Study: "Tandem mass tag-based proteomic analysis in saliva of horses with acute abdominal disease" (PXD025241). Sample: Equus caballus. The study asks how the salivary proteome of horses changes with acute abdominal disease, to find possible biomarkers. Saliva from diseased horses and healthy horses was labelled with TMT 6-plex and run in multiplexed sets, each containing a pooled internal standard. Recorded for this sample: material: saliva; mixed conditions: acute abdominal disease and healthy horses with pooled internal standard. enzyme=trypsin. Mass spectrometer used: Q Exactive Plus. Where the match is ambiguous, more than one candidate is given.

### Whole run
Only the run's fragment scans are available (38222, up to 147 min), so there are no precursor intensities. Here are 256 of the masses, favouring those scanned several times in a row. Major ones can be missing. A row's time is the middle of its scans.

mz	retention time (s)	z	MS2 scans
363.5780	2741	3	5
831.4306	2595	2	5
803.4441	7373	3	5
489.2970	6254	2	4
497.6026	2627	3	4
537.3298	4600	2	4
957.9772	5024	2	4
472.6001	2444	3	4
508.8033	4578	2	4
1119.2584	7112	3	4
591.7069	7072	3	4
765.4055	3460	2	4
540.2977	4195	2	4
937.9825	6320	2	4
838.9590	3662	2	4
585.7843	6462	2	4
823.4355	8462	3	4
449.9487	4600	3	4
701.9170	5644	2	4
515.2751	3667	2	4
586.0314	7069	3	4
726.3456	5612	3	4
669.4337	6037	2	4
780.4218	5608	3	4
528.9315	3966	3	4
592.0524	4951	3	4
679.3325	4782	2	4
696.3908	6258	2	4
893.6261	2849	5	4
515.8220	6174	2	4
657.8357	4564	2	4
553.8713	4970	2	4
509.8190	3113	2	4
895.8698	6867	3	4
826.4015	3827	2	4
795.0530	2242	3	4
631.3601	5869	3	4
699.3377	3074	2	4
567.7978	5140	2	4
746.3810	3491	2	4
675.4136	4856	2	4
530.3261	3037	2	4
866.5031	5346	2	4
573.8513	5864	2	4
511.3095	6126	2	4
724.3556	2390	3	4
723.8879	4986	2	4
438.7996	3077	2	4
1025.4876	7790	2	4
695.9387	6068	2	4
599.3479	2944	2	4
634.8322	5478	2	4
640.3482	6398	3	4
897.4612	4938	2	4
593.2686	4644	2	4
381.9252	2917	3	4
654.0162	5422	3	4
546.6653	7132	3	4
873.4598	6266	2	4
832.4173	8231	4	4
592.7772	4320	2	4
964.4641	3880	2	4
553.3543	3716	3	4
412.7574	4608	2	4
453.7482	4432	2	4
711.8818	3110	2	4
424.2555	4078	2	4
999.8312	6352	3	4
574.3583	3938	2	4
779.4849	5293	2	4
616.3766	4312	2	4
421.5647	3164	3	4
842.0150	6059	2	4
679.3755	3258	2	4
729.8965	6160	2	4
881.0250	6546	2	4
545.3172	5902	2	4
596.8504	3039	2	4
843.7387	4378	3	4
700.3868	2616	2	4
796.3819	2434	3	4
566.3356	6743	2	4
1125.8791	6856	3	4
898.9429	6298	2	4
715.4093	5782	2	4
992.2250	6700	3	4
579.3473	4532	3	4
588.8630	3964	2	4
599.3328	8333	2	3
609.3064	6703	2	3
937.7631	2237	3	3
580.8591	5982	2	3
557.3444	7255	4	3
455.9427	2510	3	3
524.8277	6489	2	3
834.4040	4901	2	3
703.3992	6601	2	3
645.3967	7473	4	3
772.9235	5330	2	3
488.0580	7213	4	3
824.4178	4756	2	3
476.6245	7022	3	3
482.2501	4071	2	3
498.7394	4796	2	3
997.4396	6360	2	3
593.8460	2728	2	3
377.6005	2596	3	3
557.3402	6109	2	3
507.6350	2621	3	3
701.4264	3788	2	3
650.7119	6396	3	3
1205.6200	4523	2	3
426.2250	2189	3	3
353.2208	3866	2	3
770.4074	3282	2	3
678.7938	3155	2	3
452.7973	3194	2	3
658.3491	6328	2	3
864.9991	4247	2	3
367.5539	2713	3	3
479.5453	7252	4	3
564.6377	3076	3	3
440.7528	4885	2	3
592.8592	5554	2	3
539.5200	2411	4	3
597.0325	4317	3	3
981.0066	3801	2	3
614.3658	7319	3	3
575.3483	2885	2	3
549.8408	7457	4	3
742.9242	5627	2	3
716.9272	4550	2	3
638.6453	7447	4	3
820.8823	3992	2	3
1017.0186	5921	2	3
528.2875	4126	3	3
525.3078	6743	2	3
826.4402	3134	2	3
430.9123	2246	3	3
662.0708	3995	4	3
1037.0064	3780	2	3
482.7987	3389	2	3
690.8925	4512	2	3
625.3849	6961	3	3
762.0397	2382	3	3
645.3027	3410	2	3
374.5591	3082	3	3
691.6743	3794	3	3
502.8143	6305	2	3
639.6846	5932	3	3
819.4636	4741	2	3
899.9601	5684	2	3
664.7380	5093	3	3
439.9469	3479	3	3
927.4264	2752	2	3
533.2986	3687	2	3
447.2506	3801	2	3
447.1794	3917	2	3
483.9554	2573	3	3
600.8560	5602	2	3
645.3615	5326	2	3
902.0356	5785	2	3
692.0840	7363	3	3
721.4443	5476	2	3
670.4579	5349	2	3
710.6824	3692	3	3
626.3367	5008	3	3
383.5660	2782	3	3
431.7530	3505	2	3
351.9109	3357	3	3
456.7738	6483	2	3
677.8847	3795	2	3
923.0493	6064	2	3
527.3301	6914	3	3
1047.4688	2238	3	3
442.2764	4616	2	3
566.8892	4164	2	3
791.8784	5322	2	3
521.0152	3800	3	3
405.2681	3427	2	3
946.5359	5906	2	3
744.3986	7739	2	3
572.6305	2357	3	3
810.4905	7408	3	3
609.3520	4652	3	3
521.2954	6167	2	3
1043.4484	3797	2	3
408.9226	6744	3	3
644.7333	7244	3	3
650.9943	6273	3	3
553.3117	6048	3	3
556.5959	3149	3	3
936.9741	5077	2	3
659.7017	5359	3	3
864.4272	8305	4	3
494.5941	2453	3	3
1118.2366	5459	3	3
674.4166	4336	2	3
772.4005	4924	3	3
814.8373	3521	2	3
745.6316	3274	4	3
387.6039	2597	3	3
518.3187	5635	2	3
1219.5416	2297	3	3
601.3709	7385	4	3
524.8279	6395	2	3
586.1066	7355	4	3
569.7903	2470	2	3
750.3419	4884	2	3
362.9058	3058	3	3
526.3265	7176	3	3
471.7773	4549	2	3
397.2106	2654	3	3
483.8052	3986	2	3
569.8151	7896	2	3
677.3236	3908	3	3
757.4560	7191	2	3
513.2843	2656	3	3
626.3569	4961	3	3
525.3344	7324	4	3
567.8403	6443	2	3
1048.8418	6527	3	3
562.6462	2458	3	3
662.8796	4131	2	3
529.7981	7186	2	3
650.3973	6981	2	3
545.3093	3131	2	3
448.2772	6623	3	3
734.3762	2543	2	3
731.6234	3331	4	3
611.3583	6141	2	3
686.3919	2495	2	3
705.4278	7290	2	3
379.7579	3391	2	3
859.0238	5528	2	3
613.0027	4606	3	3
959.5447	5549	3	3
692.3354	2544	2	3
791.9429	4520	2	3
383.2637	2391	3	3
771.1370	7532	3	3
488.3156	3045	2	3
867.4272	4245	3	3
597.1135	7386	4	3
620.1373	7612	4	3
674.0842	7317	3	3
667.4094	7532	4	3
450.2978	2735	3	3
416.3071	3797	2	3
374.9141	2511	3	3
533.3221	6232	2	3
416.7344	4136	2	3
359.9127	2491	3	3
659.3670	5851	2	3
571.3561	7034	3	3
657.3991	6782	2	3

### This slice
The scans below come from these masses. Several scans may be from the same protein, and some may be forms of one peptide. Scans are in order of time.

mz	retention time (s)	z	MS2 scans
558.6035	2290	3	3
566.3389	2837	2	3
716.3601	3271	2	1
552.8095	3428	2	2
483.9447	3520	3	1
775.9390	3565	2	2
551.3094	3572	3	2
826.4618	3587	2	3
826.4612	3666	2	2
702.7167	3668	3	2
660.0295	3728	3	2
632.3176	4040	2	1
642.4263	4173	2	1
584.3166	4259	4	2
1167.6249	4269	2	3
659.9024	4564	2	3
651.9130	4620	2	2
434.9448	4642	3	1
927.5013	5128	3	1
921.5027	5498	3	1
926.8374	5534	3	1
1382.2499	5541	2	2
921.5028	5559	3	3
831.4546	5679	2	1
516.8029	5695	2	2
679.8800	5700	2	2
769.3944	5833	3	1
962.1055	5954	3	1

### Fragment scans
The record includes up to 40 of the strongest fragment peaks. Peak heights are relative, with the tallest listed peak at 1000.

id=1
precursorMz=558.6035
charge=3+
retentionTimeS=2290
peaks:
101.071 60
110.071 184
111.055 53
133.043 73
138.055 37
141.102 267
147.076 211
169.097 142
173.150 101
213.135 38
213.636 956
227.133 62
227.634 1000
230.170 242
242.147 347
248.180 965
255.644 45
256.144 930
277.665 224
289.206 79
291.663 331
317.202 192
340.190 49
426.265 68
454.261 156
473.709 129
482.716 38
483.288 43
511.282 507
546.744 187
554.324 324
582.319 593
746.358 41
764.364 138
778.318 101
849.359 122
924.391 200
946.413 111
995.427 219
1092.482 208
Fragment assignments: none
Peptide matches: none found

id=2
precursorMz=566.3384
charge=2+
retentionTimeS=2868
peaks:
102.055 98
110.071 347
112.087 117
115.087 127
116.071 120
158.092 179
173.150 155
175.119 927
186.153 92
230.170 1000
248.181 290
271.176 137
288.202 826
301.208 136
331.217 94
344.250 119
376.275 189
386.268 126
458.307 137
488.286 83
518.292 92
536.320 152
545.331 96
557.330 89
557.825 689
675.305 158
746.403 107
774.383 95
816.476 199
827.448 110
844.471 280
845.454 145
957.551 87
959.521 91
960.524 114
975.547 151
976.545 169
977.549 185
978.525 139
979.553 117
Fragment assignments: y1 +R = 175.119, y2 +L = 288.202, y4 +TE = 518.292, y6 +VE = 746.403, b1 +[TMT6plex]-R = 386.268, b5 = 844.471, b6 +L = 957.551, y1-NH3 = 158.092, y2-NH3 = 271.176, b5-NH3 = 827.448, a5 = 816.476, parent-H2O++ = 557.330, parent-NH3++ = 557.825, immonium E = 102.055, immonium R-NH3 = 112.087, cleaved tag = 230.170
Peptide matches:
  [TMT6plex]-RVETELR (90%)
Protein: Prolactin-inducible protein homolog (PIP, F6V6R7)

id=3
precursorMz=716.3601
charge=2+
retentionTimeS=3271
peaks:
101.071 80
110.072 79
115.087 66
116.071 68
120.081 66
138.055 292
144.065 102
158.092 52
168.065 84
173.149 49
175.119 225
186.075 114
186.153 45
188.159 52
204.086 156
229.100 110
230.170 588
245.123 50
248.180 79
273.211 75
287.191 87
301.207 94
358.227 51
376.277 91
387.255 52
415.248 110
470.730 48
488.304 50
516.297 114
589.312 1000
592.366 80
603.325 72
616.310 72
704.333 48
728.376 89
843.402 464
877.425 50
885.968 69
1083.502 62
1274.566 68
Fragment assignments: y1 +R = 175.119, y5 = 589.312, y6 +D = 704.333, b1 +[TMT6plex]-G = 287.191, b2 +Q = 415.248, b3 +T = 516.297, b5 +PD = 728.376, b6 +D = 843.402, y1-NH3 = 158.092, y2-NH3 = 245.123, a2 = 387.255, a3 = 488.304, int PM = 229.100, immonium Q = 101.071, cleaved tag = 230.170
Peptide matches:
  [TMT6plex]-GQTPDDPMVSR (99%)
Protein: Alpha-2-macroglobulin like 1 (A2ML1, F6YA47)

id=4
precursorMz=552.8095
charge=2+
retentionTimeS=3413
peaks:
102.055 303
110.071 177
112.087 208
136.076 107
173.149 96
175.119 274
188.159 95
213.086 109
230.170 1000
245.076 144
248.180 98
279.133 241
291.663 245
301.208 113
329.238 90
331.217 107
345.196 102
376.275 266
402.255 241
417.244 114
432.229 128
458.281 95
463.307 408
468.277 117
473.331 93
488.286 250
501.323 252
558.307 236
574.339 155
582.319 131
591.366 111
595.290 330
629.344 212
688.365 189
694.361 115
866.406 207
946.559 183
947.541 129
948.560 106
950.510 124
Fragment assignments: none
Peptide matches: no peptide assigned

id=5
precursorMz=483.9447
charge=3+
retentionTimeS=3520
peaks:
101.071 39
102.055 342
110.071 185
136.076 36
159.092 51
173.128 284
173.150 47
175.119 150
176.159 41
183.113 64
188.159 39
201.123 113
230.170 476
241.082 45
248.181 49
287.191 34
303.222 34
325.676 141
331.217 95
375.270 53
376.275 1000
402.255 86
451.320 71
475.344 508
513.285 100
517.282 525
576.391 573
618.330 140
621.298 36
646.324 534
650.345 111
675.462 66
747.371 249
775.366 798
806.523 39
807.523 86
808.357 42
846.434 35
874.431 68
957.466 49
Fragment assignments: y1 +K[TMT6plex] = 376.275, y2 +V = 475.344, y3 +T = 576.391, y4 +V = 675.462, b1 +[TMT6plex]-T = 331.217, b2 +A = 402.255, b3 +D = 517.282, b4 +E = 646.324, b5 +E = 775.366, b6 +V = 874.431, b7-H2O = 957.466, a1 = 303.222, a4 = 618.330, a5 = 747.371, a6 = 846.434, int VT-CO = 173.128, int VT-H2O = 183.113, int VT = 201.123, immonium E = 102.055, cleaved tag = 230.170
Peptide matches:
  [TMT6plex]-TADEEVTVK[TMT6plex] (99%)
Protein: Prolactin-inducible protein homolog (PIP, F6V6R7)

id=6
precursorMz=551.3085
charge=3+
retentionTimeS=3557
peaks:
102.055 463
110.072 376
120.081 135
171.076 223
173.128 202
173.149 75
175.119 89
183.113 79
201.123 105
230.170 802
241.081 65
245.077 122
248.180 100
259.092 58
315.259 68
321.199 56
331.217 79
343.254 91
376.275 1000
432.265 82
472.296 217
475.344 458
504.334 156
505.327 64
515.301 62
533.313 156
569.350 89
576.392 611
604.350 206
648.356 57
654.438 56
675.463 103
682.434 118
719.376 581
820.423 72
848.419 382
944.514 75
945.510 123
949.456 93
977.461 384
Compared with scan 5, the neutral mass is about 202.09 Da heavier. Recurring here: that scan's b1, y1, y2, y3 and y4. Shifted by that mass: that scan's b2 to 604.350 (b4 here), b3 to 719.376 (b5 here), b4 to 848.419 (b6 here), b5 to 977.461 (b7 here).
Fragment assignments: y1 +K[TMT6plex] = 376.275, y2 +V = 475.344, y3 +T = 576.392, y4 +V = 675.463, b1 +[TMT6plex]-T = 331.217, b2 +T = 432.265, b3 +T = 533.313, b4 +A = 604.350, b5 +D = 719.376, b6 +E = 848.419, b7 +E = 977.461, b3-H2O = 515.301, a6 = 820.423, int VT-CO = 173.128, int VT-H2O = 183.113, int VT = 201.123, int EE-H2O = 241.081, int DE = 245.077, int EE = 259.092, immonium E = 102.055, cleaved tag = 230.170
Peptide matches:
  [TMT6plex]-TTTADEEVTVK[TMT6plex] (99%)
Protein: Prolactin-inducible protein homolog (PIP, F6V6R7)

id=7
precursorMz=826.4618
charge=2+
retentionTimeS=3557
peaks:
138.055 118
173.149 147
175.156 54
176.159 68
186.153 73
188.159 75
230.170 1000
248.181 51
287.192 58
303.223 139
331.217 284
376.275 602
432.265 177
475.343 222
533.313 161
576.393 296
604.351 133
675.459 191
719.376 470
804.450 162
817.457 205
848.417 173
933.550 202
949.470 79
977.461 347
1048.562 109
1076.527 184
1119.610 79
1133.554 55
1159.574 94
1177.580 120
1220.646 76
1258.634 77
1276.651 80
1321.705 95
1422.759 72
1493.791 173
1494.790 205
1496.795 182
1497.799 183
Same neutral mass as scan 6, in a different charge state and at about the same time. Recurring here: that scan's b4, b5, b6, b7, y1, y2, y3 and y4.
Fragment assignments: y1 +K[TMT6plex] = 376.275, y2 +V = 475.343, y3 +T = 576.393, y4 +V = 675.459, y6 +EE = 933.550, y7 +D = 1048.562, y8 +A = 1119.610, y9 +T = 1220.646, y10 +T = 1321.705, b1 +[TMT6plex]-T = 331.217, b2 +T = 432.265, b3 +T = 533.313, b4 +A = 604.351, b5 +D = 719.376, b6 +E = 848.417, b7 +E = 977.461, b8 +V = 1076.527, b9 +T = 1177.580, b10 +V = 1276.651, b9-H2O = 1159.574, b10-H2O = 1258.634, a1 = 303.223, a7 = 949.470, parent-H2O++ = 817.457, cleaved tag = 230.170
Peptide matches:
  [TMT6plex]-TTTADEEVTVK[TMT6plex] (99%)
Protein: Prolactin-inducible protein homolog (PIP, F6V6R7)

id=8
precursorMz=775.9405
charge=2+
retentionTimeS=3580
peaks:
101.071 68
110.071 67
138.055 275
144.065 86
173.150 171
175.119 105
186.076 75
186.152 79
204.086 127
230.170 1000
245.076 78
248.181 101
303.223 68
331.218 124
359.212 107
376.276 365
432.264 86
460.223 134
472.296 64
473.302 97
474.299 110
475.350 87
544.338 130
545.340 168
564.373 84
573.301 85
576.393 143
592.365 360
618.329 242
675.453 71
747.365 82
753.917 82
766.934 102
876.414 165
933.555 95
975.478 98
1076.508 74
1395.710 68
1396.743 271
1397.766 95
Compared with scan 6, the neutral mass is about 101.04 Da lighter. Shared peaks include scan 6's b1, b2, y1, y2, y3 and y4. Shifted by that mass: that scan's b5 to 618.329 (b4 here), b6 to 747.365 (b5 here), b7 to 876.414 (b6 here).
Fragment assignments: y1 +K[TMT6plex] = 376.276, y2 +V = 475.350, y3 +T = 576.393, y4 +V = 675.453, y6 +EE = 933.555, b1 +[TMT6plex]-T = 331.218, b2 +T = 432.264, b4 +AD = 618.329, b5 +E = 747.365, b6 +E = 876.414, b7 +V = 975.478, a1 = 303.223, parent-H2O++ = 766.934, cleaved tag = 230.170
Peptide matches:
  [TMT6plex]-TTADEEVTVK[TMT6plex] (99%)
Protein: Prolactin-inducible protein homolog (PIP, F6V6R7)

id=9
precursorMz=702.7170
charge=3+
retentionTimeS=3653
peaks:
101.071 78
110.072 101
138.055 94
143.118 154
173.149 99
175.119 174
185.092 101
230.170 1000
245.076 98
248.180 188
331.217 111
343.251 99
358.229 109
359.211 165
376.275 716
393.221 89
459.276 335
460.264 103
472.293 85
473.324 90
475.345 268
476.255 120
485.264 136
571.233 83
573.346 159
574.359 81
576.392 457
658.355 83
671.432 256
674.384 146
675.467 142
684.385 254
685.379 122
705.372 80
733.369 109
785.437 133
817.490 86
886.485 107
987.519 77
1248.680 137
Against scan 7, this peptide measures about 454.22 Da heavier. Recurring here: that scan's y1, y2, y3 and y4. Shifted by that mass: that scan's b1 to 785.437 (b5 here), b2 to 886.485 (b6 here).
Fragment assignments: y1 +K[TMT6plex] = 376.275, y2 +V = 475.345, y3 +T = 576.392, y4 +V = 675.467, b1 +[TMT6plex]-Q = 358.229, b2 +T = 459.276, b4 +PQ = 684.385, b5 +T = 785.437, b6 +T = 886.485, immonium Q = 101.071, cleaved tag = 230.170
Peptide matches:
  [TMT6plex]-QTPQTTTADEEVTVK[TMT6plex] (99%)
Protein: Prolactin-inducible protein homolog (PIP, F6V6R7)

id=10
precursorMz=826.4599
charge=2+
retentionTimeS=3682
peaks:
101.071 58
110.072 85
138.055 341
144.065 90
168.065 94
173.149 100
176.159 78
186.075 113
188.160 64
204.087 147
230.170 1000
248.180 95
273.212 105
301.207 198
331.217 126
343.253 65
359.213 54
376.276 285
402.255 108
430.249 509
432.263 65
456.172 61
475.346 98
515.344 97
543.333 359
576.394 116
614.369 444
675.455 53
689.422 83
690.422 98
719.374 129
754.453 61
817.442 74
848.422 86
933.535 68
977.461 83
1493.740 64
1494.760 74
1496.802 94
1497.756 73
The same neutral mass as scan 6, at another charge, but 2 min later. The peaks in common include scan 6's b2, b5, b6, b7, y1, y2, y3 and y4.
Fragment assignments: y1 +K[TMT6plex] = 376.276, y2 +V = 475.346, y3 +T = 576.394, y4 +V = 675.455, y6 +EE = 933.535, b1 +[TMT6plex]-T = 331.217, b2 +T = 432.263, b5 +TAD = 719.374, b6 +E = 848.422, b7 +E = 977.461, parent-H2O++ = 817.442, cleaved tag = 230.170
Peptide matches:
  [TMT6plex]-TTTADEEVTVK[TMT6plex] (99%)
Protein: Prolactin-inducible protein homolog (PIP, F6V6R7)

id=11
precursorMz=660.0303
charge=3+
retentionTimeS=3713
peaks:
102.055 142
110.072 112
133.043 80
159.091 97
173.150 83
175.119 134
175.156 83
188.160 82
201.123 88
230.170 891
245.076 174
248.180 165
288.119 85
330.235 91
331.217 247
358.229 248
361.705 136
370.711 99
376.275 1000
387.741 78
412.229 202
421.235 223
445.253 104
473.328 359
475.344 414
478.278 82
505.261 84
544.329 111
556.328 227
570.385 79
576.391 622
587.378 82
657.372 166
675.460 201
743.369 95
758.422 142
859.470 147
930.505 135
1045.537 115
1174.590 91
Against scan 9, the neutral mass is about 128.06 Da lighter. Shared peaks include that scan's y1, y2, y3 and y4. Shifted by that mass: that scan's b2 to 331.217 (b1 here), b4 to 556.328 (b3 here), b5 to 657.372 (b4 here), b6 to 758.422 (b5 here).
Fragment assignments: y1 +K[TMT6plex] = 376.275, y2 +V = 475.344, y3 +T = 576.391, y4 +V = 675.460, b1 +[TMT6plex]-T = 331.217, b3 +PQ = 556.328, b4 +T = 657.372, b5 +T = 758.422, b6 +T = 859.470, b7 +A = 930.505, b8 +D = 1045.537, int VT = 201.123, int DE = 245.076, int TAD = 288.119, immonium E = 102.055, cleaved tag = 230.170
Peptide matches:
  [TMT6plex]-TPQTTTADEEVTVK[TMT6plex] (99%)
Protein: Prolactin-inducible protein homolog (PIP, F6V6R7)

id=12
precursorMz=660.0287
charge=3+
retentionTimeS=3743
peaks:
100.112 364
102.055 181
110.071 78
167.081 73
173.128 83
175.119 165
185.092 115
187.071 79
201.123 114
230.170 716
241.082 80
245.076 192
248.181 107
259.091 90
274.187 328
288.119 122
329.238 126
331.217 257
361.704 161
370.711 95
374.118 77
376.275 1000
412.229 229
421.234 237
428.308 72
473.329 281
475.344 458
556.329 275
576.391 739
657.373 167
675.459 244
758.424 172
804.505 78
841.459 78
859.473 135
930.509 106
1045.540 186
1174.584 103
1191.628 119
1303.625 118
Same precursor as scan 11. Shared peaks include that scan's b5, b6, b7, b8, y1, y2, y3 and y4.
Fragment assignments: y1 +K[TMT6plex] = 376.275, y2 +V = 475.344, y3 +T = 576.391, y4 +V = 675.459, y5 +E = 804.505, b1 +[TMT6plex]-T = 331.217, b3 +PQ = 556.329, b4 +T = 657.373, b5 +T = 758.424, b6 +T = 859.473, b7 +A = 930.509, b8 +D = 1045.540, b9 +E = 1174.584, b10 +E = 1303.625, b6-H2O = 841.459, int VT-CO = 173.128, int AD = 187.071, int VT = 201.123, int EE-H2O = 241.082, int DE = 245.076, int EE = 259.091, int TAD = 288.119, int DEE = 374.118, immonium E = 102.055, cleaved tag = 230.170
Peptide matches:
  [TMT6plex]-TPQTTTADEEVTVK[TMT6plex] (99%)
Protein: Prolactin-inducible protein homolog (PIP, F6V6R7)

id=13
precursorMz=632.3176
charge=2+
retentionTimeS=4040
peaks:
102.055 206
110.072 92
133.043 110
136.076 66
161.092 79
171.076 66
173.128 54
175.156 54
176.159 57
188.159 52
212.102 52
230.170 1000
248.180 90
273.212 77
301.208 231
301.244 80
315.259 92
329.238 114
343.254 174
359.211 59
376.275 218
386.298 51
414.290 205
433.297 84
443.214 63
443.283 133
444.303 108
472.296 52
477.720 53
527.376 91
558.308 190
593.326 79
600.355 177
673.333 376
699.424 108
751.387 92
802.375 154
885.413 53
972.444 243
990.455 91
Fragment assignments: y2 +AA = 161.092, b3 +[TMT6plex]-GGV = 443.283, b4 +D = 558.308, b5 +D = 673.333, b6 +E = 802.375, b8 +TS = 990.455, b7-H2O = 885.413, b8-H2O = 972.444, immonium E = 102.055, cleaved tag = 230.170
Peptide matches:
  [TMT6plex]-GGVDDETSLAA (99%)
Protein: Alpha-2-macroglobulin like 1 (A2ML1, F6YA47)

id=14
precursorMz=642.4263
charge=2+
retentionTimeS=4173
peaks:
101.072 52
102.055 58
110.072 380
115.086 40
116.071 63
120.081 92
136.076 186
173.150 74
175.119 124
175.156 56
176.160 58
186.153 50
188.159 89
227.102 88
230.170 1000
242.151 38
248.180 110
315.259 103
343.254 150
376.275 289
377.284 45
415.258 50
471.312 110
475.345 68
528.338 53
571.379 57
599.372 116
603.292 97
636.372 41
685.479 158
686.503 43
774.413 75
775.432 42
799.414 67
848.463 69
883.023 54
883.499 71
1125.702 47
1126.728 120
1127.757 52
Fragment assignments: y1 +K[TMT6plex] = 376.275, y2 +V = 475.345, y4 +PL = 685.479, b1 +[TMT6plex]-L = 343.254, b2 +Q = 471.312, b3 +Q = 599.372, a1 = 315.259, a3 = 571.379, immonium Q = 101.072, cleaved tag = 230.170
Peptide matches:
  [TMT6plex]-LQQPLVK[TMT6plex] (95%)
Protein: Alpha-2-macroglobulin like 1 (A2ML1, F6YA47)

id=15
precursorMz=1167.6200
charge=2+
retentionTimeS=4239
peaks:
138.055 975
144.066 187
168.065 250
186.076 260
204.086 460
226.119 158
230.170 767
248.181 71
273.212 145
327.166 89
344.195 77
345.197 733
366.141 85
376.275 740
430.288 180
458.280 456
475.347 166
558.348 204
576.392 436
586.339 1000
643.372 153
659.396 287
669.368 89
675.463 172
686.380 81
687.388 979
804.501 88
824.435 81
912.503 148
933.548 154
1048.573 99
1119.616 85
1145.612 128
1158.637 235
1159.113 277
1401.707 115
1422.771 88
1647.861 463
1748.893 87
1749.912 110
Relative to scan 9, the neutral mass is about 228.10 Da heavier. Recurring here: that scan's y1, y2, y3 and y4. Moved by the same mass: scan 9's b1 to 586.339 (b3 here), b2 to 687.388 (b4 here).
Fragment assignments: y1 +K[TMT6plex] = 376.275, y2 +V = 475.347, y3 +T = 576.392, y4 +V = 675.463, y5 +E = 804.501, y6 +E = 933.548, y7 +D = 1048.573, y8 +A = 1119.616, y11 +TTT = 1422.771, y13 +PQ = 1647.861, y13++ = 824.435, y14 +T = 1748.893, b1 +[TMT6plex]-D = 345.197, b2 +L = 458.280, b3 +Q = 586.339, b4 +T = 687.388, b6 +PQ = 912.503, b11 = 1401.707, b4-H2O = 669.368, a2 = 430.288, a3 = 558.348, a4 = 659.396, parent-H2O++ = 1158.637, parent-NH3++ = 1159.113, int PQ = 226.119, int QTP = 327.166, cleaved tag = 230.170
Peptide matches:
  [TMT6plex]-DLQTPQTTTADEEVTVK[TMT6plex] (90%)
Protein: Prolactin-inducible protein homolog (PIP, F6V6R7)

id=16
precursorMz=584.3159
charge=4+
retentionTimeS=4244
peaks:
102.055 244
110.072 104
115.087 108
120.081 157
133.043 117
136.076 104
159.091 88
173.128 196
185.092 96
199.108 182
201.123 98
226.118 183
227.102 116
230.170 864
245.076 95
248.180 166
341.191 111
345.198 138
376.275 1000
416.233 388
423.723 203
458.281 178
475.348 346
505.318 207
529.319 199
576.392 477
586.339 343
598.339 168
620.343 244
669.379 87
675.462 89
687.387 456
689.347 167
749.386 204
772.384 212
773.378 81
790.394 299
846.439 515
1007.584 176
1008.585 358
The same neutral mass as scan 15, in a different charge state and at about the same time. Recurring here: that scan's b1, b2, b3, b4, y1, y2, y3 and y4.
Fragment assignments: y1 +K[TMT6plex] = 376.275, y2 +V = 475.348, y3 +T = 576.392, y4 +V = 675.462, b1 +[TMT6plex]-D = 345.198, b2 +L = 458.281, b3 +Q = 586.339, b4 +T = 687.387, b4-H2O = 669.379, immonium E = 102.055, cleaved tag = 230.170
Peptide matches:
  [TMT6plex]-DLQTPQTTTADEEVTVK[TMT6plex] (99%)
Protein: Prolactin-inducible protein homolog (PIP, F6V6R7)

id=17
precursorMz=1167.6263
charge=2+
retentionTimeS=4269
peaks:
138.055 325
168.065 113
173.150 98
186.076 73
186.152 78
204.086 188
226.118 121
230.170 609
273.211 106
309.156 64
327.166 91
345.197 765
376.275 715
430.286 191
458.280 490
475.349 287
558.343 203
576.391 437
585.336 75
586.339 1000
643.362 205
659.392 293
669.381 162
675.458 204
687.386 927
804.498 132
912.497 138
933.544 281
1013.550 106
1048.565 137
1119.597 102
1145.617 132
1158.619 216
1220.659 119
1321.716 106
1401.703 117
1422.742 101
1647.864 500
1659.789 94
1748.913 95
Same neutral mass as scan 16, in a different charge state and at about the same time. Shared peaks include scan 16's b1, b2, b3, b4, y1, y2, y3 and y4.
Fragment assignments: y1 +K[TMT6plex] = 376.275, y2 +V = 475.349, y3 +T = 576.391, y4 +V = 675.458, y5 +E = 804.498, y6 +E = 933.544, y7 +D = 1048.565, y8 +A = 1119.597, y9 +T = 1220.659, y10 +T = 1321.716, y11 +T = 1422.742, y13 +PQ = 1647.864, y14 +T = 1748.913, b1 +[TMT6plex]-D = 345.197, b2 +L = 458.280, b3 +Q = 586.339, b4 +T = 687.386, b6 +PQ = 912.497, b7 +T = 1013.550, b11 = 1401.703, b13 +EE = 1659.789, b4-H2O = 669.381, a2 = 430.286, a3 = 558.343, a4 = 659.392, parent-H2O++ = 1158.619, int PQ = 226.118, int QTP-H2O = 309.156, int QTP = 327.166, cleaved tag = 230.170
Peptide matches:
  [TMT6plex]-DLQTPQTTTADEEVTVK[TMT6plex] (99%)
Protein: Prolactin-inducible protein homolog (PIP, F6V6R7)

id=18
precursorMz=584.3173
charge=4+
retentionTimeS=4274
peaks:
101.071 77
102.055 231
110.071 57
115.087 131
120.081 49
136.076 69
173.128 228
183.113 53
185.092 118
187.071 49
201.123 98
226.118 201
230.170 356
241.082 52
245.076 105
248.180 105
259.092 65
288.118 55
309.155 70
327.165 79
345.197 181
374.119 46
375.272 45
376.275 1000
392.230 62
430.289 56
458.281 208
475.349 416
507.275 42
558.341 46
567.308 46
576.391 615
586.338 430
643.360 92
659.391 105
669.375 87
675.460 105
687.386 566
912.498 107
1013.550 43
The same neutral mass as scan 17, at another charge and at about the same time. The peaks in common include that scan's b3, b4, b6, b7, y1, y2, y3 and y4.
Fragment assignments: y1 +K[TMT6plex] = 376.275, y2 +V = 475.349, y3 +T = 576.391, y4 +V = 675.460, b1 +[TMT6plex]-D = 345.197, b2 +L = 458.281, b3 +Q = 586.338, b4 +T = 687.386, b6 +PQ = 912.498, b7 +T = 1013.550, b4-H2O = 669.375, a2 = 430.289, a3 = 558.341, a4 = 659.391, int VT-CO = 173.128, int VT-H2O = 183.113, int AD = 187.071, int VT = 201.123, int PQ = 226.118, int EE-H2O = 241.082, int DE = 245.076, int EE = 259.092, int TAD = 288.118, int QTP-H2O = 309.155, int QTP = 327.165, int DEE = 374.119, immonium Q = 101.071, immonium E = 102.055, cleaved tag = 230.170
Peptide matches:
  [TMT6plex]-DLQTPQTTTADEEVTVK[TMT6plex] (99%)
Protein: Prolactin-inducible protein homolog (PIP, F6V6R7)

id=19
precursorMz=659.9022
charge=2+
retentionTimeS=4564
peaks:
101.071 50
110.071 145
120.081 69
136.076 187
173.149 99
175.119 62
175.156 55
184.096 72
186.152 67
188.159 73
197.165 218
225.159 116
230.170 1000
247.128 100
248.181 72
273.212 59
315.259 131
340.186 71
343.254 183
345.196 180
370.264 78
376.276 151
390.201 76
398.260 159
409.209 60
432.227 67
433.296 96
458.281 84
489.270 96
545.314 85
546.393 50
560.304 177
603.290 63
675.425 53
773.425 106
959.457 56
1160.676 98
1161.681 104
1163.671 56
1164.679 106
Fragment assignments: y1 +K[TMT6plex] = 376.276, y2 +G = 433.296, y4 +EI = 675.425, b1 +[TMT6plex]-D = 345.196, b2 +L = 458.281, b3 +S = 545.314, b5 +VE = 773.425, cleaved tag = 230.170
Peptide matches:
  [TMT6plex]-DLSVEIGK[TMT6plex] (99%)
Protein: Alpha-2-macroglobulin like 1 (A2ML1, F6YA47)

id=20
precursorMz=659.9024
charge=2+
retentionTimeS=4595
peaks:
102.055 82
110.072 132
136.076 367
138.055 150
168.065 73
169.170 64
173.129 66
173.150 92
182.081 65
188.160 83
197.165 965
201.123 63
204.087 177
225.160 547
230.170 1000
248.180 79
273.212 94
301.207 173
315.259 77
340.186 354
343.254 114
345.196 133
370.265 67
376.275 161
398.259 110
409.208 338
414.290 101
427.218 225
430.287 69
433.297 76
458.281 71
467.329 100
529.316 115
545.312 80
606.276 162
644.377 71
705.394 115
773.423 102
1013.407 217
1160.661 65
Same precursor as scan 19. The peaks in common include that scan's b1, b2, b3, b5, y1 and y2.
Fragment assignments: y1 +K[TMT6plex] = 376.275, y2 +G = 433.297, b1 +[TMT6plex]-D = 345.196, b2 +L = 458.281, b3 +S = 545.312, b4 +V = 644.377, b5 +E = 773.423, a2 = 430.287, immonium E = 102.055, cleaved tag = 230.170
Peptide matches:
  [TMT6plex]-DLSVEIGK[TMT6plex] (90%)
Protein: Alpha-2-macroglobulin like 1 (A2ML1, F6YA47)

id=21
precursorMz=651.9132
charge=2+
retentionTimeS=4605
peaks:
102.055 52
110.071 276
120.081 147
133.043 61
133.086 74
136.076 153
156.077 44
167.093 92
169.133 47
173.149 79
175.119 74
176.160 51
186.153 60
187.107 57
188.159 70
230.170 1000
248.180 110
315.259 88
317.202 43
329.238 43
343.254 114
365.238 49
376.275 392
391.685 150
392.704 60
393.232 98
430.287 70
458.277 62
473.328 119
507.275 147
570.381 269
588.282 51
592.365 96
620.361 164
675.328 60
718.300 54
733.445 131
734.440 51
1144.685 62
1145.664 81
Fragment assignments: y1 +K[TMT6plex] = 376.275, y2 +P = 473.328, y3 +P = 570.381, b1 +[TMT6plex]-Y = 393.232, b2 +N = 507.275, b3 +I = 620.361, b4 +L = 733.445, a1 = 365.238, a3 = 592.365, immonium Y = 136.076, cleaved tag = 230.170
Peptide matches:
  [TMT6plex]-YNILPPK[TMT6plex] (99%)
Protein: Alpha-2-macroglobulin like 1 (A2ML1, F6YA47)

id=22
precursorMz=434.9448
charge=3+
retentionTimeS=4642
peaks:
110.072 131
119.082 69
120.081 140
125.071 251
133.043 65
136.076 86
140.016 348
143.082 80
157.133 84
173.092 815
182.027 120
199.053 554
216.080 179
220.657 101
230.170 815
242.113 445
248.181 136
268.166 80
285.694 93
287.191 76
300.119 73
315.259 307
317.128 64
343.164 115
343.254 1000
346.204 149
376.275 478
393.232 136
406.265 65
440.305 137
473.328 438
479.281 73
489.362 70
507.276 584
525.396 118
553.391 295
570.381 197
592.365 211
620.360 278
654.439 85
Same neutral mass as scan 21, in a different charge state. The peaks in common include scan 21's b1, b2, b3, y1, y2 and y3.
Fragment assignments: y1 +K[TMT6plex] = 376.275, y2 +P = 473.328, y3 +P = 570.381, y3++ = 285.694, b1 +[TMT6plex]-Y = 393.232, b2 +N = 507.276, b3 +I = 620.360, a2 = 479.281, a3 = 592.365, immonium Y = 136.076, cleaved tag = 230.170
Peptide matches:
  [TMT6plex]-YNILPPK[TMT6plex] (99%)
Protein: Alpha-2-macroglobulin like 1 (A2ML1, F6YA47)

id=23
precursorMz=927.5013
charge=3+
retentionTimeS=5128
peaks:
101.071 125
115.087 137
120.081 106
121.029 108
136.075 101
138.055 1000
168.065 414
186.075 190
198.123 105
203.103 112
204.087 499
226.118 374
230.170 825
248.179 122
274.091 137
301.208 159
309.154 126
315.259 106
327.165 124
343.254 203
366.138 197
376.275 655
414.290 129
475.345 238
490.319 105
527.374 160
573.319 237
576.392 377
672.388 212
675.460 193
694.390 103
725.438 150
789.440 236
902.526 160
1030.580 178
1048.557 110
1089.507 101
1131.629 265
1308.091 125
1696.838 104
Fragment assignments: y1 +K[TMT6plex] = 376.275, y2 +V = 475.345, y3 +T = 576.392, y4 +V = 675.460, b1 +[TMT6plex]-A = 301.208, b2 +I = 414.290, b3 +I = 527.374, b5 +M[Oxidation]D = 789.440, b6 +L = 902.526, b7 +Q = 1030.580, b8 +T = 1131.629, b5-CH4SO = 725.438, int QTP-H2O = 309.154, int QTP = 327.165, immonium Q = 101.071, cleaved tag = 230.170
Peptide matches:
  [TMT6plex]-AIIM[Oxidation]DLQTPQTTTADEEVTVK[TMT6plex] picked at isotope +2 (98%)
Protein: Prolactin-inducible protein homolog (PIP, F6V6R7)

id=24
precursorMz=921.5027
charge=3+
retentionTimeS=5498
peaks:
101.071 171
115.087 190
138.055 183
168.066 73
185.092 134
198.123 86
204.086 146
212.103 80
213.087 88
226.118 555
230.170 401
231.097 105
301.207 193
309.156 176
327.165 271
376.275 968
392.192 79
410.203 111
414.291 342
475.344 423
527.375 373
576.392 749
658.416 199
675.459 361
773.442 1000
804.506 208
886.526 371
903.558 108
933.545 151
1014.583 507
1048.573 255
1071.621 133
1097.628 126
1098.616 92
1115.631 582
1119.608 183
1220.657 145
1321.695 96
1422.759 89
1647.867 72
Compared with scan 18, the neutral mass is about 428.25 Da heavier. Shared peaks include that scan's y1, y2, y3 and y4. Shifted by that mass: scan 18's b1 to 773.442 (b5 here), b2 to 886.526 (b6 here), b3 to 1014.583 (b7 here), b4 to 1115.631 (b8 here).
Fragment assignments: y1 +K[TMT6plex] = 376.275, y2 +V = 475.344, y3 +T = 576.392, y4 +V = 675.459, y5 +E = 804.506, y6 +E = 933.545, y7 +D = 1048.573, y8 +A = 1119.608, y9 +T = 1220.657, y10 +T = 1321.695, y11 +T = 1422.759, y13 +PQ = 1647.867, b1 +[TMT6plex]-A = 301.207, b2 +I = 414.291, b3 +I = 527.375, b4 +M = 658.416, b5 +D = 773.442, b6 +L = 886.526, b7 +Q = 1014.583, b8 +T = 1115.631, b8-H2O = 1097.628, int PQ-CO = 198.123, int PQ = 226.118, int QTP-H2O = 309.156, int QTP = 327.165, immonium Q = 101.071, cleaved tag = 230.170
Peptide matches:
  [TMT6plex]-AIIMDLQTPQTTTADEEVTVK[TMT6plex] (99%)
Protein: Prolactin-inducible protein homolog (PIP, F6V6R7)

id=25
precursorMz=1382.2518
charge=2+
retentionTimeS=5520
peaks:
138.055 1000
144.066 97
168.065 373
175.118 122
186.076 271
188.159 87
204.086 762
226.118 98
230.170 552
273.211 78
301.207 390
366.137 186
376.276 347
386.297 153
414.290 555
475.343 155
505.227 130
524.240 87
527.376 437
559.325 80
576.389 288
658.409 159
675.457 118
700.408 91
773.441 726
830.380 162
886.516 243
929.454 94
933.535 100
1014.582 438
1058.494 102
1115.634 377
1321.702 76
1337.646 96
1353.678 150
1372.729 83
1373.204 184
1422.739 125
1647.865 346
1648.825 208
Fragment assignments: y1 +K[TMT6plex] = 376.276, y2 +V = 475.343, y3 +T = 576.389, y4 +V = 675.457, y6 +EE = 933.535, y10 = 1321.702, y11 +T = 1422.739, y13 +PQ = 1647.865, b1 +[TMT6plex]-A = 301.207, b2 +I = 414.290, b3 +I = 527.376, b4 +M = 658.409, b5 +D = 773.441, b6 +L = 886.516, b7 +Q = 1014.582, b8 +T = 1115.634, a1 = 273.211, a2 = 386.297, parent-H2O++ = 1372.729, int PQ = 226.118, cleaved tag = 230.170
Peptide matches:
  [TMT6plex]-AIIMDLQTPQTTTADEEVTVK[TMT6plex] picked at isotope +1 (99%)
Protein: Prolactin-inducible protein homolog (PIP, F6V6R7)

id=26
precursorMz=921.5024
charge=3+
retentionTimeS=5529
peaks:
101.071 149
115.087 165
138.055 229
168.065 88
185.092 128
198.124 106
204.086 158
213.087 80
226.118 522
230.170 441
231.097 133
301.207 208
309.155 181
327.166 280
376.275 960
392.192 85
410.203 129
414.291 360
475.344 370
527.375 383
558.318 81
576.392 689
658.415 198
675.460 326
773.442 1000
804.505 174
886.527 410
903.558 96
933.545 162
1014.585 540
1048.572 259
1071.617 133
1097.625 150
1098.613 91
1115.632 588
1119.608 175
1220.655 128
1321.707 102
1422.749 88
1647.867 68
The same precursor as scan 24. Shared peaks include that scan's y5, y6, y7, y8, y9, y10, y11 and y13.
Fragment assignments: y1 +K[TMT6plex] = 376.275, y2 +V = 475.344, y3 +T = 576.392, y4 +V = 675.460, y5 +E = 804.505, y6 +E = 933.545, y7 +D = 1048.572, y8 +A = 1119.608, y9 +T = 1220.655, y10 +T = 1321.707, y11 +T = 1422.749, y13 +PQ = 1647.867, b1 +[TMT6plex]-A = 301.207, b2 +I = 414.291, b3 +I = 527.375, b4 +M = 658.415, b5 +D = 773.442, b6 +L = 886.527, b7 +Q = 1014.585, b8 +T = 1115.632, b8-H2O = 1097.625, b8-NH3 = 1098.613, int PQ-CO = 198.124, int PQ = 226.118, int QTP-H2O = 309.155, int QTP = 327.166, immonium Q = 101.071, cleaved tag = 230.170
Peptide matches:
  [TMT6plex]-AIIMDLQTPQTTTADEEVTVK[TMT6plex] (99%)
Protein: Prolactin-inducible protein homolog (PIP, F6V6R7)

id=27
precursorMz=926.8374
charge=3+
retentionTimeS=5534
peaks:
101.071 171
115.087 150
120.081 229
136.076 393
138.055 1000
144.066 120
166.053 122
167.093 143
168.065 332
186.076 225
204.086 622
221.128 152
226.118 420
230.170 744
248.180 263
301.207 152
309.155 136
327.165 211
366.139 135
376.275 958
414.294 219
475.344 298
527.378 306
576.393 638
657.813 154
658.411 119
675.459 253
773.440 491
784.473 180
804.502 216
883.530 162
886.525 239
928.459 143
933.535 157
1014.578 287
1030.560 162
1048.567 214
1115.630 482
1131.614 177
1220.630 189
Compared with scan 24, the neutral mass is about 16.00 Da heavier. The peaks in common include that scan's b8, y1, y2, y3, y4, y5, y6 and y7.
Fragment assignments: y1 +K[TMT6plex] = 376.275, y2 +V = 475.344, y3 +T = 576.393, y4 +V = 675.459, y5 +E = 804.502, y6 +E = 933.535, y7 +D = 1048.567, b1 +[TMT6plex]-A = 301.207, b2 +I = 414.294, b3 +I = 527.378, b4 +M = 658.411, b5 +D = 773.440, b6 +L = 886.525, b7 +Q = 1014.578, b8 +T = 1115.630, y7-H2O = 1030.560, immonium Q = 101.071, cleaved tag = 230.170
Peptide matches:
  [TMT6plex]-AIIMDLQTP[Oxidation]QTTTADEEVTVK[TMT6plex] (99%)
Protein: Prolactin-inducible protein homolog (PIP, F6V6R7)

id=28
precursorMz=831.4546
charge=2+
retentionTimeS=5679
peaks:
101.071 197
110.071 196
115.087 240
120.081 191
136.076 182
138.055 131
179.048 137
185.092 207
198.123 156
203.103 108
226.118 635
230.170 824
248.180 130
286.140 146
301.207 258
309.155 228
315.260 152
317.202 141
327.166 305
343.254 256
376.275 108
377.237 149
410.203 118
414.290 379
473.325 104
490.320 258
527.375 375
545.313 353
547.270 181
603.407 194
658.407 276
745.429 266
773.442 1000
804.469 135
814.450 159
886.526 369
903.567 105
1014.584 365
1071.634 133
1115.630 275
Compared with scan 26, the neutral mass is about 1100.59 Da lighter. Recurring here: that scan's b1, b2, b3, b5, b6, b7 and b8. Moved by the same mass: that scan's y13 to 547.270 (y5 here).
Fragment assignments: y5 = 547.270, b1 +[TMT6plex]-A = 301.207, b2 +I = 414.290, b3 +I = 527.375, b5 +MD = 773.442, b6 +L = 886.526, b7 +Q = 1014.584, b8 +T = 1115.630, y2-H2O = 203.103, int QTP-H2O = 309.155, int QTP = 327.166, immonium Q = 101.071, cleaved tag = 230.170
Peptide matches:
  [TMT6plex]-AIIMDLQTPQTTT (99%)
Protein: Prolactin-inducible protein homolog (PIP, F6V6R7)

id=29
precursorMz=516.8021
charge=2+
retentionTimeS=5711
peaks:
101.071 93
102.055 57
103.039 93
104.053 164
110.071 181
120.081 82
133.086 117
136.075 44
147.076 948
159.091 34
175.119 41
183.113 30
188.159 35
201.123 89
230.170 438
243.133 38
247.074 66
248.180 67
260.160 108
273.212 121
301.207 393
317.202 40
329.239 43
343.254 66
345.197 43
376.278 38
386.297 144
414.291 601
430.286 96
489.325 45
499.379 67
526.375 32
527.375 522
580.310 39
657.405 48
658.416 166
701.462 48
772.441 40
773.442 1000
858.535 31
Against scan 28, the neutral mass is about 629.31 Da lighter. Shared peaks include that scan's b1, b2, b3 and b5.
Fragment assignments: y1 +Q = 147.076, y2 +L = 260.160, b1 +[TMT6plex]-A = 301.207, b2 +I = 414.291, b3 +I = 527.375, b4 +M = 658.416, b5 +D = 773.442, y2-NH3 = 243.133, a1 = 273.212, a2 = 386.297, a3 = 499.379, int MD = 247.074, immonium Q = 101.071, immonium M = 104.053, cleaved tag = 230.170
Peptide matches:
  [TMT6plex]-AIIMDLQ (98%)
Protein: Prolactin-inducible protein homolog (PIP, F6V6R7)

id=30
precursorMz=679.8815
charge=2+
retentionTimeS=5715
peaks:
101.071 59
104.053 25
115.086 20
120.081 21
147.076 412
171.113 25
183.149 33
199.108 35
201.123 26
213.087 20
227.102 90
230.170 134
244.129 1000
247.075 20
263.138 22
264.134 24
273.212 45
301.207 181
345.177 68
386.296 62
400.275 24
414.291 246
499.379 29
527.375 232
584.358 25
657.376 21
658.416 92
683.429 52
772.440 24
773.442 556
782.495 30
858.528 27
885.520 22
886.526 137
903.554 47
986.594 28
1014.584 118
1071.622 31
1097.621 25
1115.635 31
Against scan 28, this peptide measures about 303.15 Da lighter. Recurring here: that scan's b1, b2, b3, b5, b6, b7 and b8. Moved by the same mass: that scan's y5 to 244.129 (y2 here).
Fragment assignments: y1 +Q = 147.076, y2 +P = 244.129, y3 +T = 345.177, b1 +[TMT6plex]-A = 301.207, b2 +I = 414.291, b3 +I = 527.375, b4 +M = 658.416, b5 +D = 773.442, b6 +L = 886.526, b7 +Q = 1014.584, b8 +T = 1115.635, y2-NH3 = 227.102, b8-H2O = 1097.621, a1 = 273.212, a2 = 386.296, a3 = 499.379, a6 = 858.528, a7 = 986.594, int TP-CO = 171.113, int TP = 199.108, int MD = 247.075, immonium Q = 101.071, immonium M = 104.053, cleaved tag = 230.170
Peptide matches:
  [TMT6plex]-AIIMDLQTPQ (99%)
Protein: Prolactin-inducible protein homolog (PIP, F6V6R7)

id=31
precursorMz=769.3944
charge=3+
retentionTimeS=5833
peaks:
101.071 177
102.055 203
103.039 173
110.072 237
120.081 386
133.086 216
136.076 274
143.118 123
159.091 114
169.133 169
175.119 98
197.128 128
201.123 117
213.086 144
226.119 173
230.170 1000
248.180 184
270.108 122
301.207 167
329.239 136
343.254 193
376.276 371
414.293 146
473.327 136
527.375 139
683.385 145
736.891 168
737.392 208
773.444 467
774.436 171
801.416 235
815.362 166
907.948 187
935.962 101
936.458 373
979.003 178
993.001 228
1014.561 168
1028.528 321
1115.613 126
Against scan 26, the neutral mass is about 456.32 Da lighter. The peaks in common include that scan's b1, b2, b3, b5 and b8.
Fragment assignments: b1 +[TMT6plex]-A = 301.207, b2 +I = 414.293, b3 +I = 527.375, b5 +MD = 773.444, b8 +LQT = 1115.613, y1-H2O = 102.055, y2-H2O = 201.123, immonium Q = 101.071, cleaved tag = 230.170
Peptide matches:
  [TMT6plex]-AIIMDLQTPQTTTADEEVT (70%)
Protein: Prolactin-inducible protein homolog (PIP, F6V6R7), if the peptide is right

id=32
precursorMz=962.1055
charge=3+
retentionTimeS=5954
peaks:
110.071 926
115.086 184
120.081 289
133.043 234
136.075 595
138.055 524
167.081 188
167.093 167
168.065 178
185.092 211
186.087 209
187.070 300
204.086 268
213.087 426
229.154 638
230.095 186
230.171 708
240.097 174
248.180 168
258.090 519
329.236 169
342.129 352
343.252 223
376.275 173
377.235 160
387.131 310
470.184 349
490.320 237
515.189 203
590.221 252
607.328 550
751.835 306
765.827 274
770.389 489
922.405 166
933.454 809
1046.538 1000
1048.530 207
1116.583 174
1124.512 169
Fragment assignments: y5 = 590.221, b1 +[TMT6plex]-V = 329.236, b3 +YD = 607.328, b4 +Y = 770.389, b5 +Y = 933.454, b6 +L = 1046.538, y2-H2O = 186.087, y2-NH3 = 187.070, int PDE = 342.129, int PC[Carbamidomethyl]E = 387.131, int PDEQ = 470.184, int PC[Carbamidomethyl]EQ = 515.189, immonium C(cam) = 133.043, immonium Y = 136.075, cleaved tag = 230.171
Peptide matches:
  [TMT6plex]-VYDYYLPDEQATIQYSDPC[Carbamidomethyl]EQG picked at isotope +1 (90%)
Protein: Alpha-2-macroglobulin like 1 (A2ML1, F6YA47)

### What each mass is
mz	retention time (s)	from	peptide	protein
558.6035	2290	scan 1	not assigned	-
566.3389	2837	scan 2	[TMT6plex]-RVETELR	PIP
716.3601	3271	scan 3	[TMT6plex]-GQTPDDPMVSR	A2ML1
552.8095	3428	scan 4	not assigned	-
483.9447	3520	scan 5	[TMT6plex]-TADEEVTVK[TMT6plex]	PIP
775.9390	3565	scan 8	[TMT6plex]-TTADEEVTVK[TMT6plex]	PIP
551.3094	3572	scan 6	[TMT6plex]-TTTADEEVTVK[TMT6plex]	PIP
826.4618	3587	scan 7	[TMT6plex]-TTTADEEVTVK[TMT6plex]	PIP
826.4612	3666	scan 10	[TMT6plex]-TTTADEEVTVK[TMT6plex]	PIP
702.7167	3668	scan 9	[TMT6plex]-QTPQTTTADEEVTVK[TMT6plex]	PIP
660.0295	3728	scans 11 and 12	[TMT6plex]-TPQTTTADEEVTVK[TMT6plex]	PIP
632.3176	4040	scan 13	[TMT6plex]-GGVDDETSLAA	A2ML1
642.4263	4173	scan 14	[TMT6plex]-LQQPLVK[TMT6plex]	A2ML1
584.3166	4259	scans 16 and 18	[TMT6plex]-DLQTPQTTTADEEVTVK[TMT6plex]	PIP
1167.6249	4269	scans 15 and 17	[TMT6plex]-DLQTPQTTTADEEVTVK[TMT6plex]	PIP
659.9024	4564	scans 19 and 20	[TMT6plex]-DLSVEIGK[TMT6plex]	A2ML1
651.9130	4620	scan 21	[TMT6plex]-YNILPPK[TMT6plex]	A2ML1
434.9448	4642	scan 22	[TMT6plex]-YNILPPK[TMT6plex]	A2ML1
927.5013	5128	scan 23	[TMT6plex]-AIIM[Oxidation]DLQTPQTTTADEEVTVK[TMT6plex] picked at isotope +2	PIP
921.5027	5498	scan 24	[TMT6plex]-AIIMDLQTPQTTTADEEVTVK[TMT6plex]	PIP
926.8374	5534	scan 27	[TMT6plex]-AIIMDLQTP[Oxidation]QTTTADEEVTVK[TMT6plex]	PIP
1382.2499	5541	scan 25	[TMT6plex]-AIIMDLQTPQTTTADEEVTVK[TMT6plex] picked at isotope +1	PIP
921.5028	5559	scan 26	[TMT6plex]-AIIMDLQTPQTTTADEEVTVK[TMT6plex]	PIP
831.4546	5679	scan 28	[TMT6plex]-AIIMDLQTPQTTT	PIP
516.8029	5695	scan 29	[TMT6plex]-AIIMDLQ	PIP
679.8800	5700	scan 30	[TMT6plex]-AIIMDLQTPQ	PIP
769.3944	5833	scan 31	[TMT6plex]-AIIMDLQTPQTTTADEEVT (uncertain)	PIP, if the peptide is right
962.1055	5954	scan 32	[TMT6plex]-VYDYYLPDEQATIQYSDPC[Carbamidomethyl]EQG picked at isotope +1	A2ML1

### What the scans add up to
- Scans 2, 5, 6, 7, 8, 9, 10, 11, 12, 15, 16, 17, 18, 23, 24, 25, 26, 27, 28, 29 and 30: 11 peptides of Prolactin-inducible protein homolog (PIP, F6V6R7). These scans cover residues 35-55 and 57-63 of its 146 residues. Scan 31 may belong here too.
- Scans 3, 13, 14, 19, 20, 21, 22 and 32: 6 peptides of Alpha-2-macroglobulin like 1 (A2ML1, F6YA47). These scans cover residues 1092-1102, 1112-1122, 1319-1325, 1331-1338, 1389-1395 and 1438-1459 of its 1459 residues.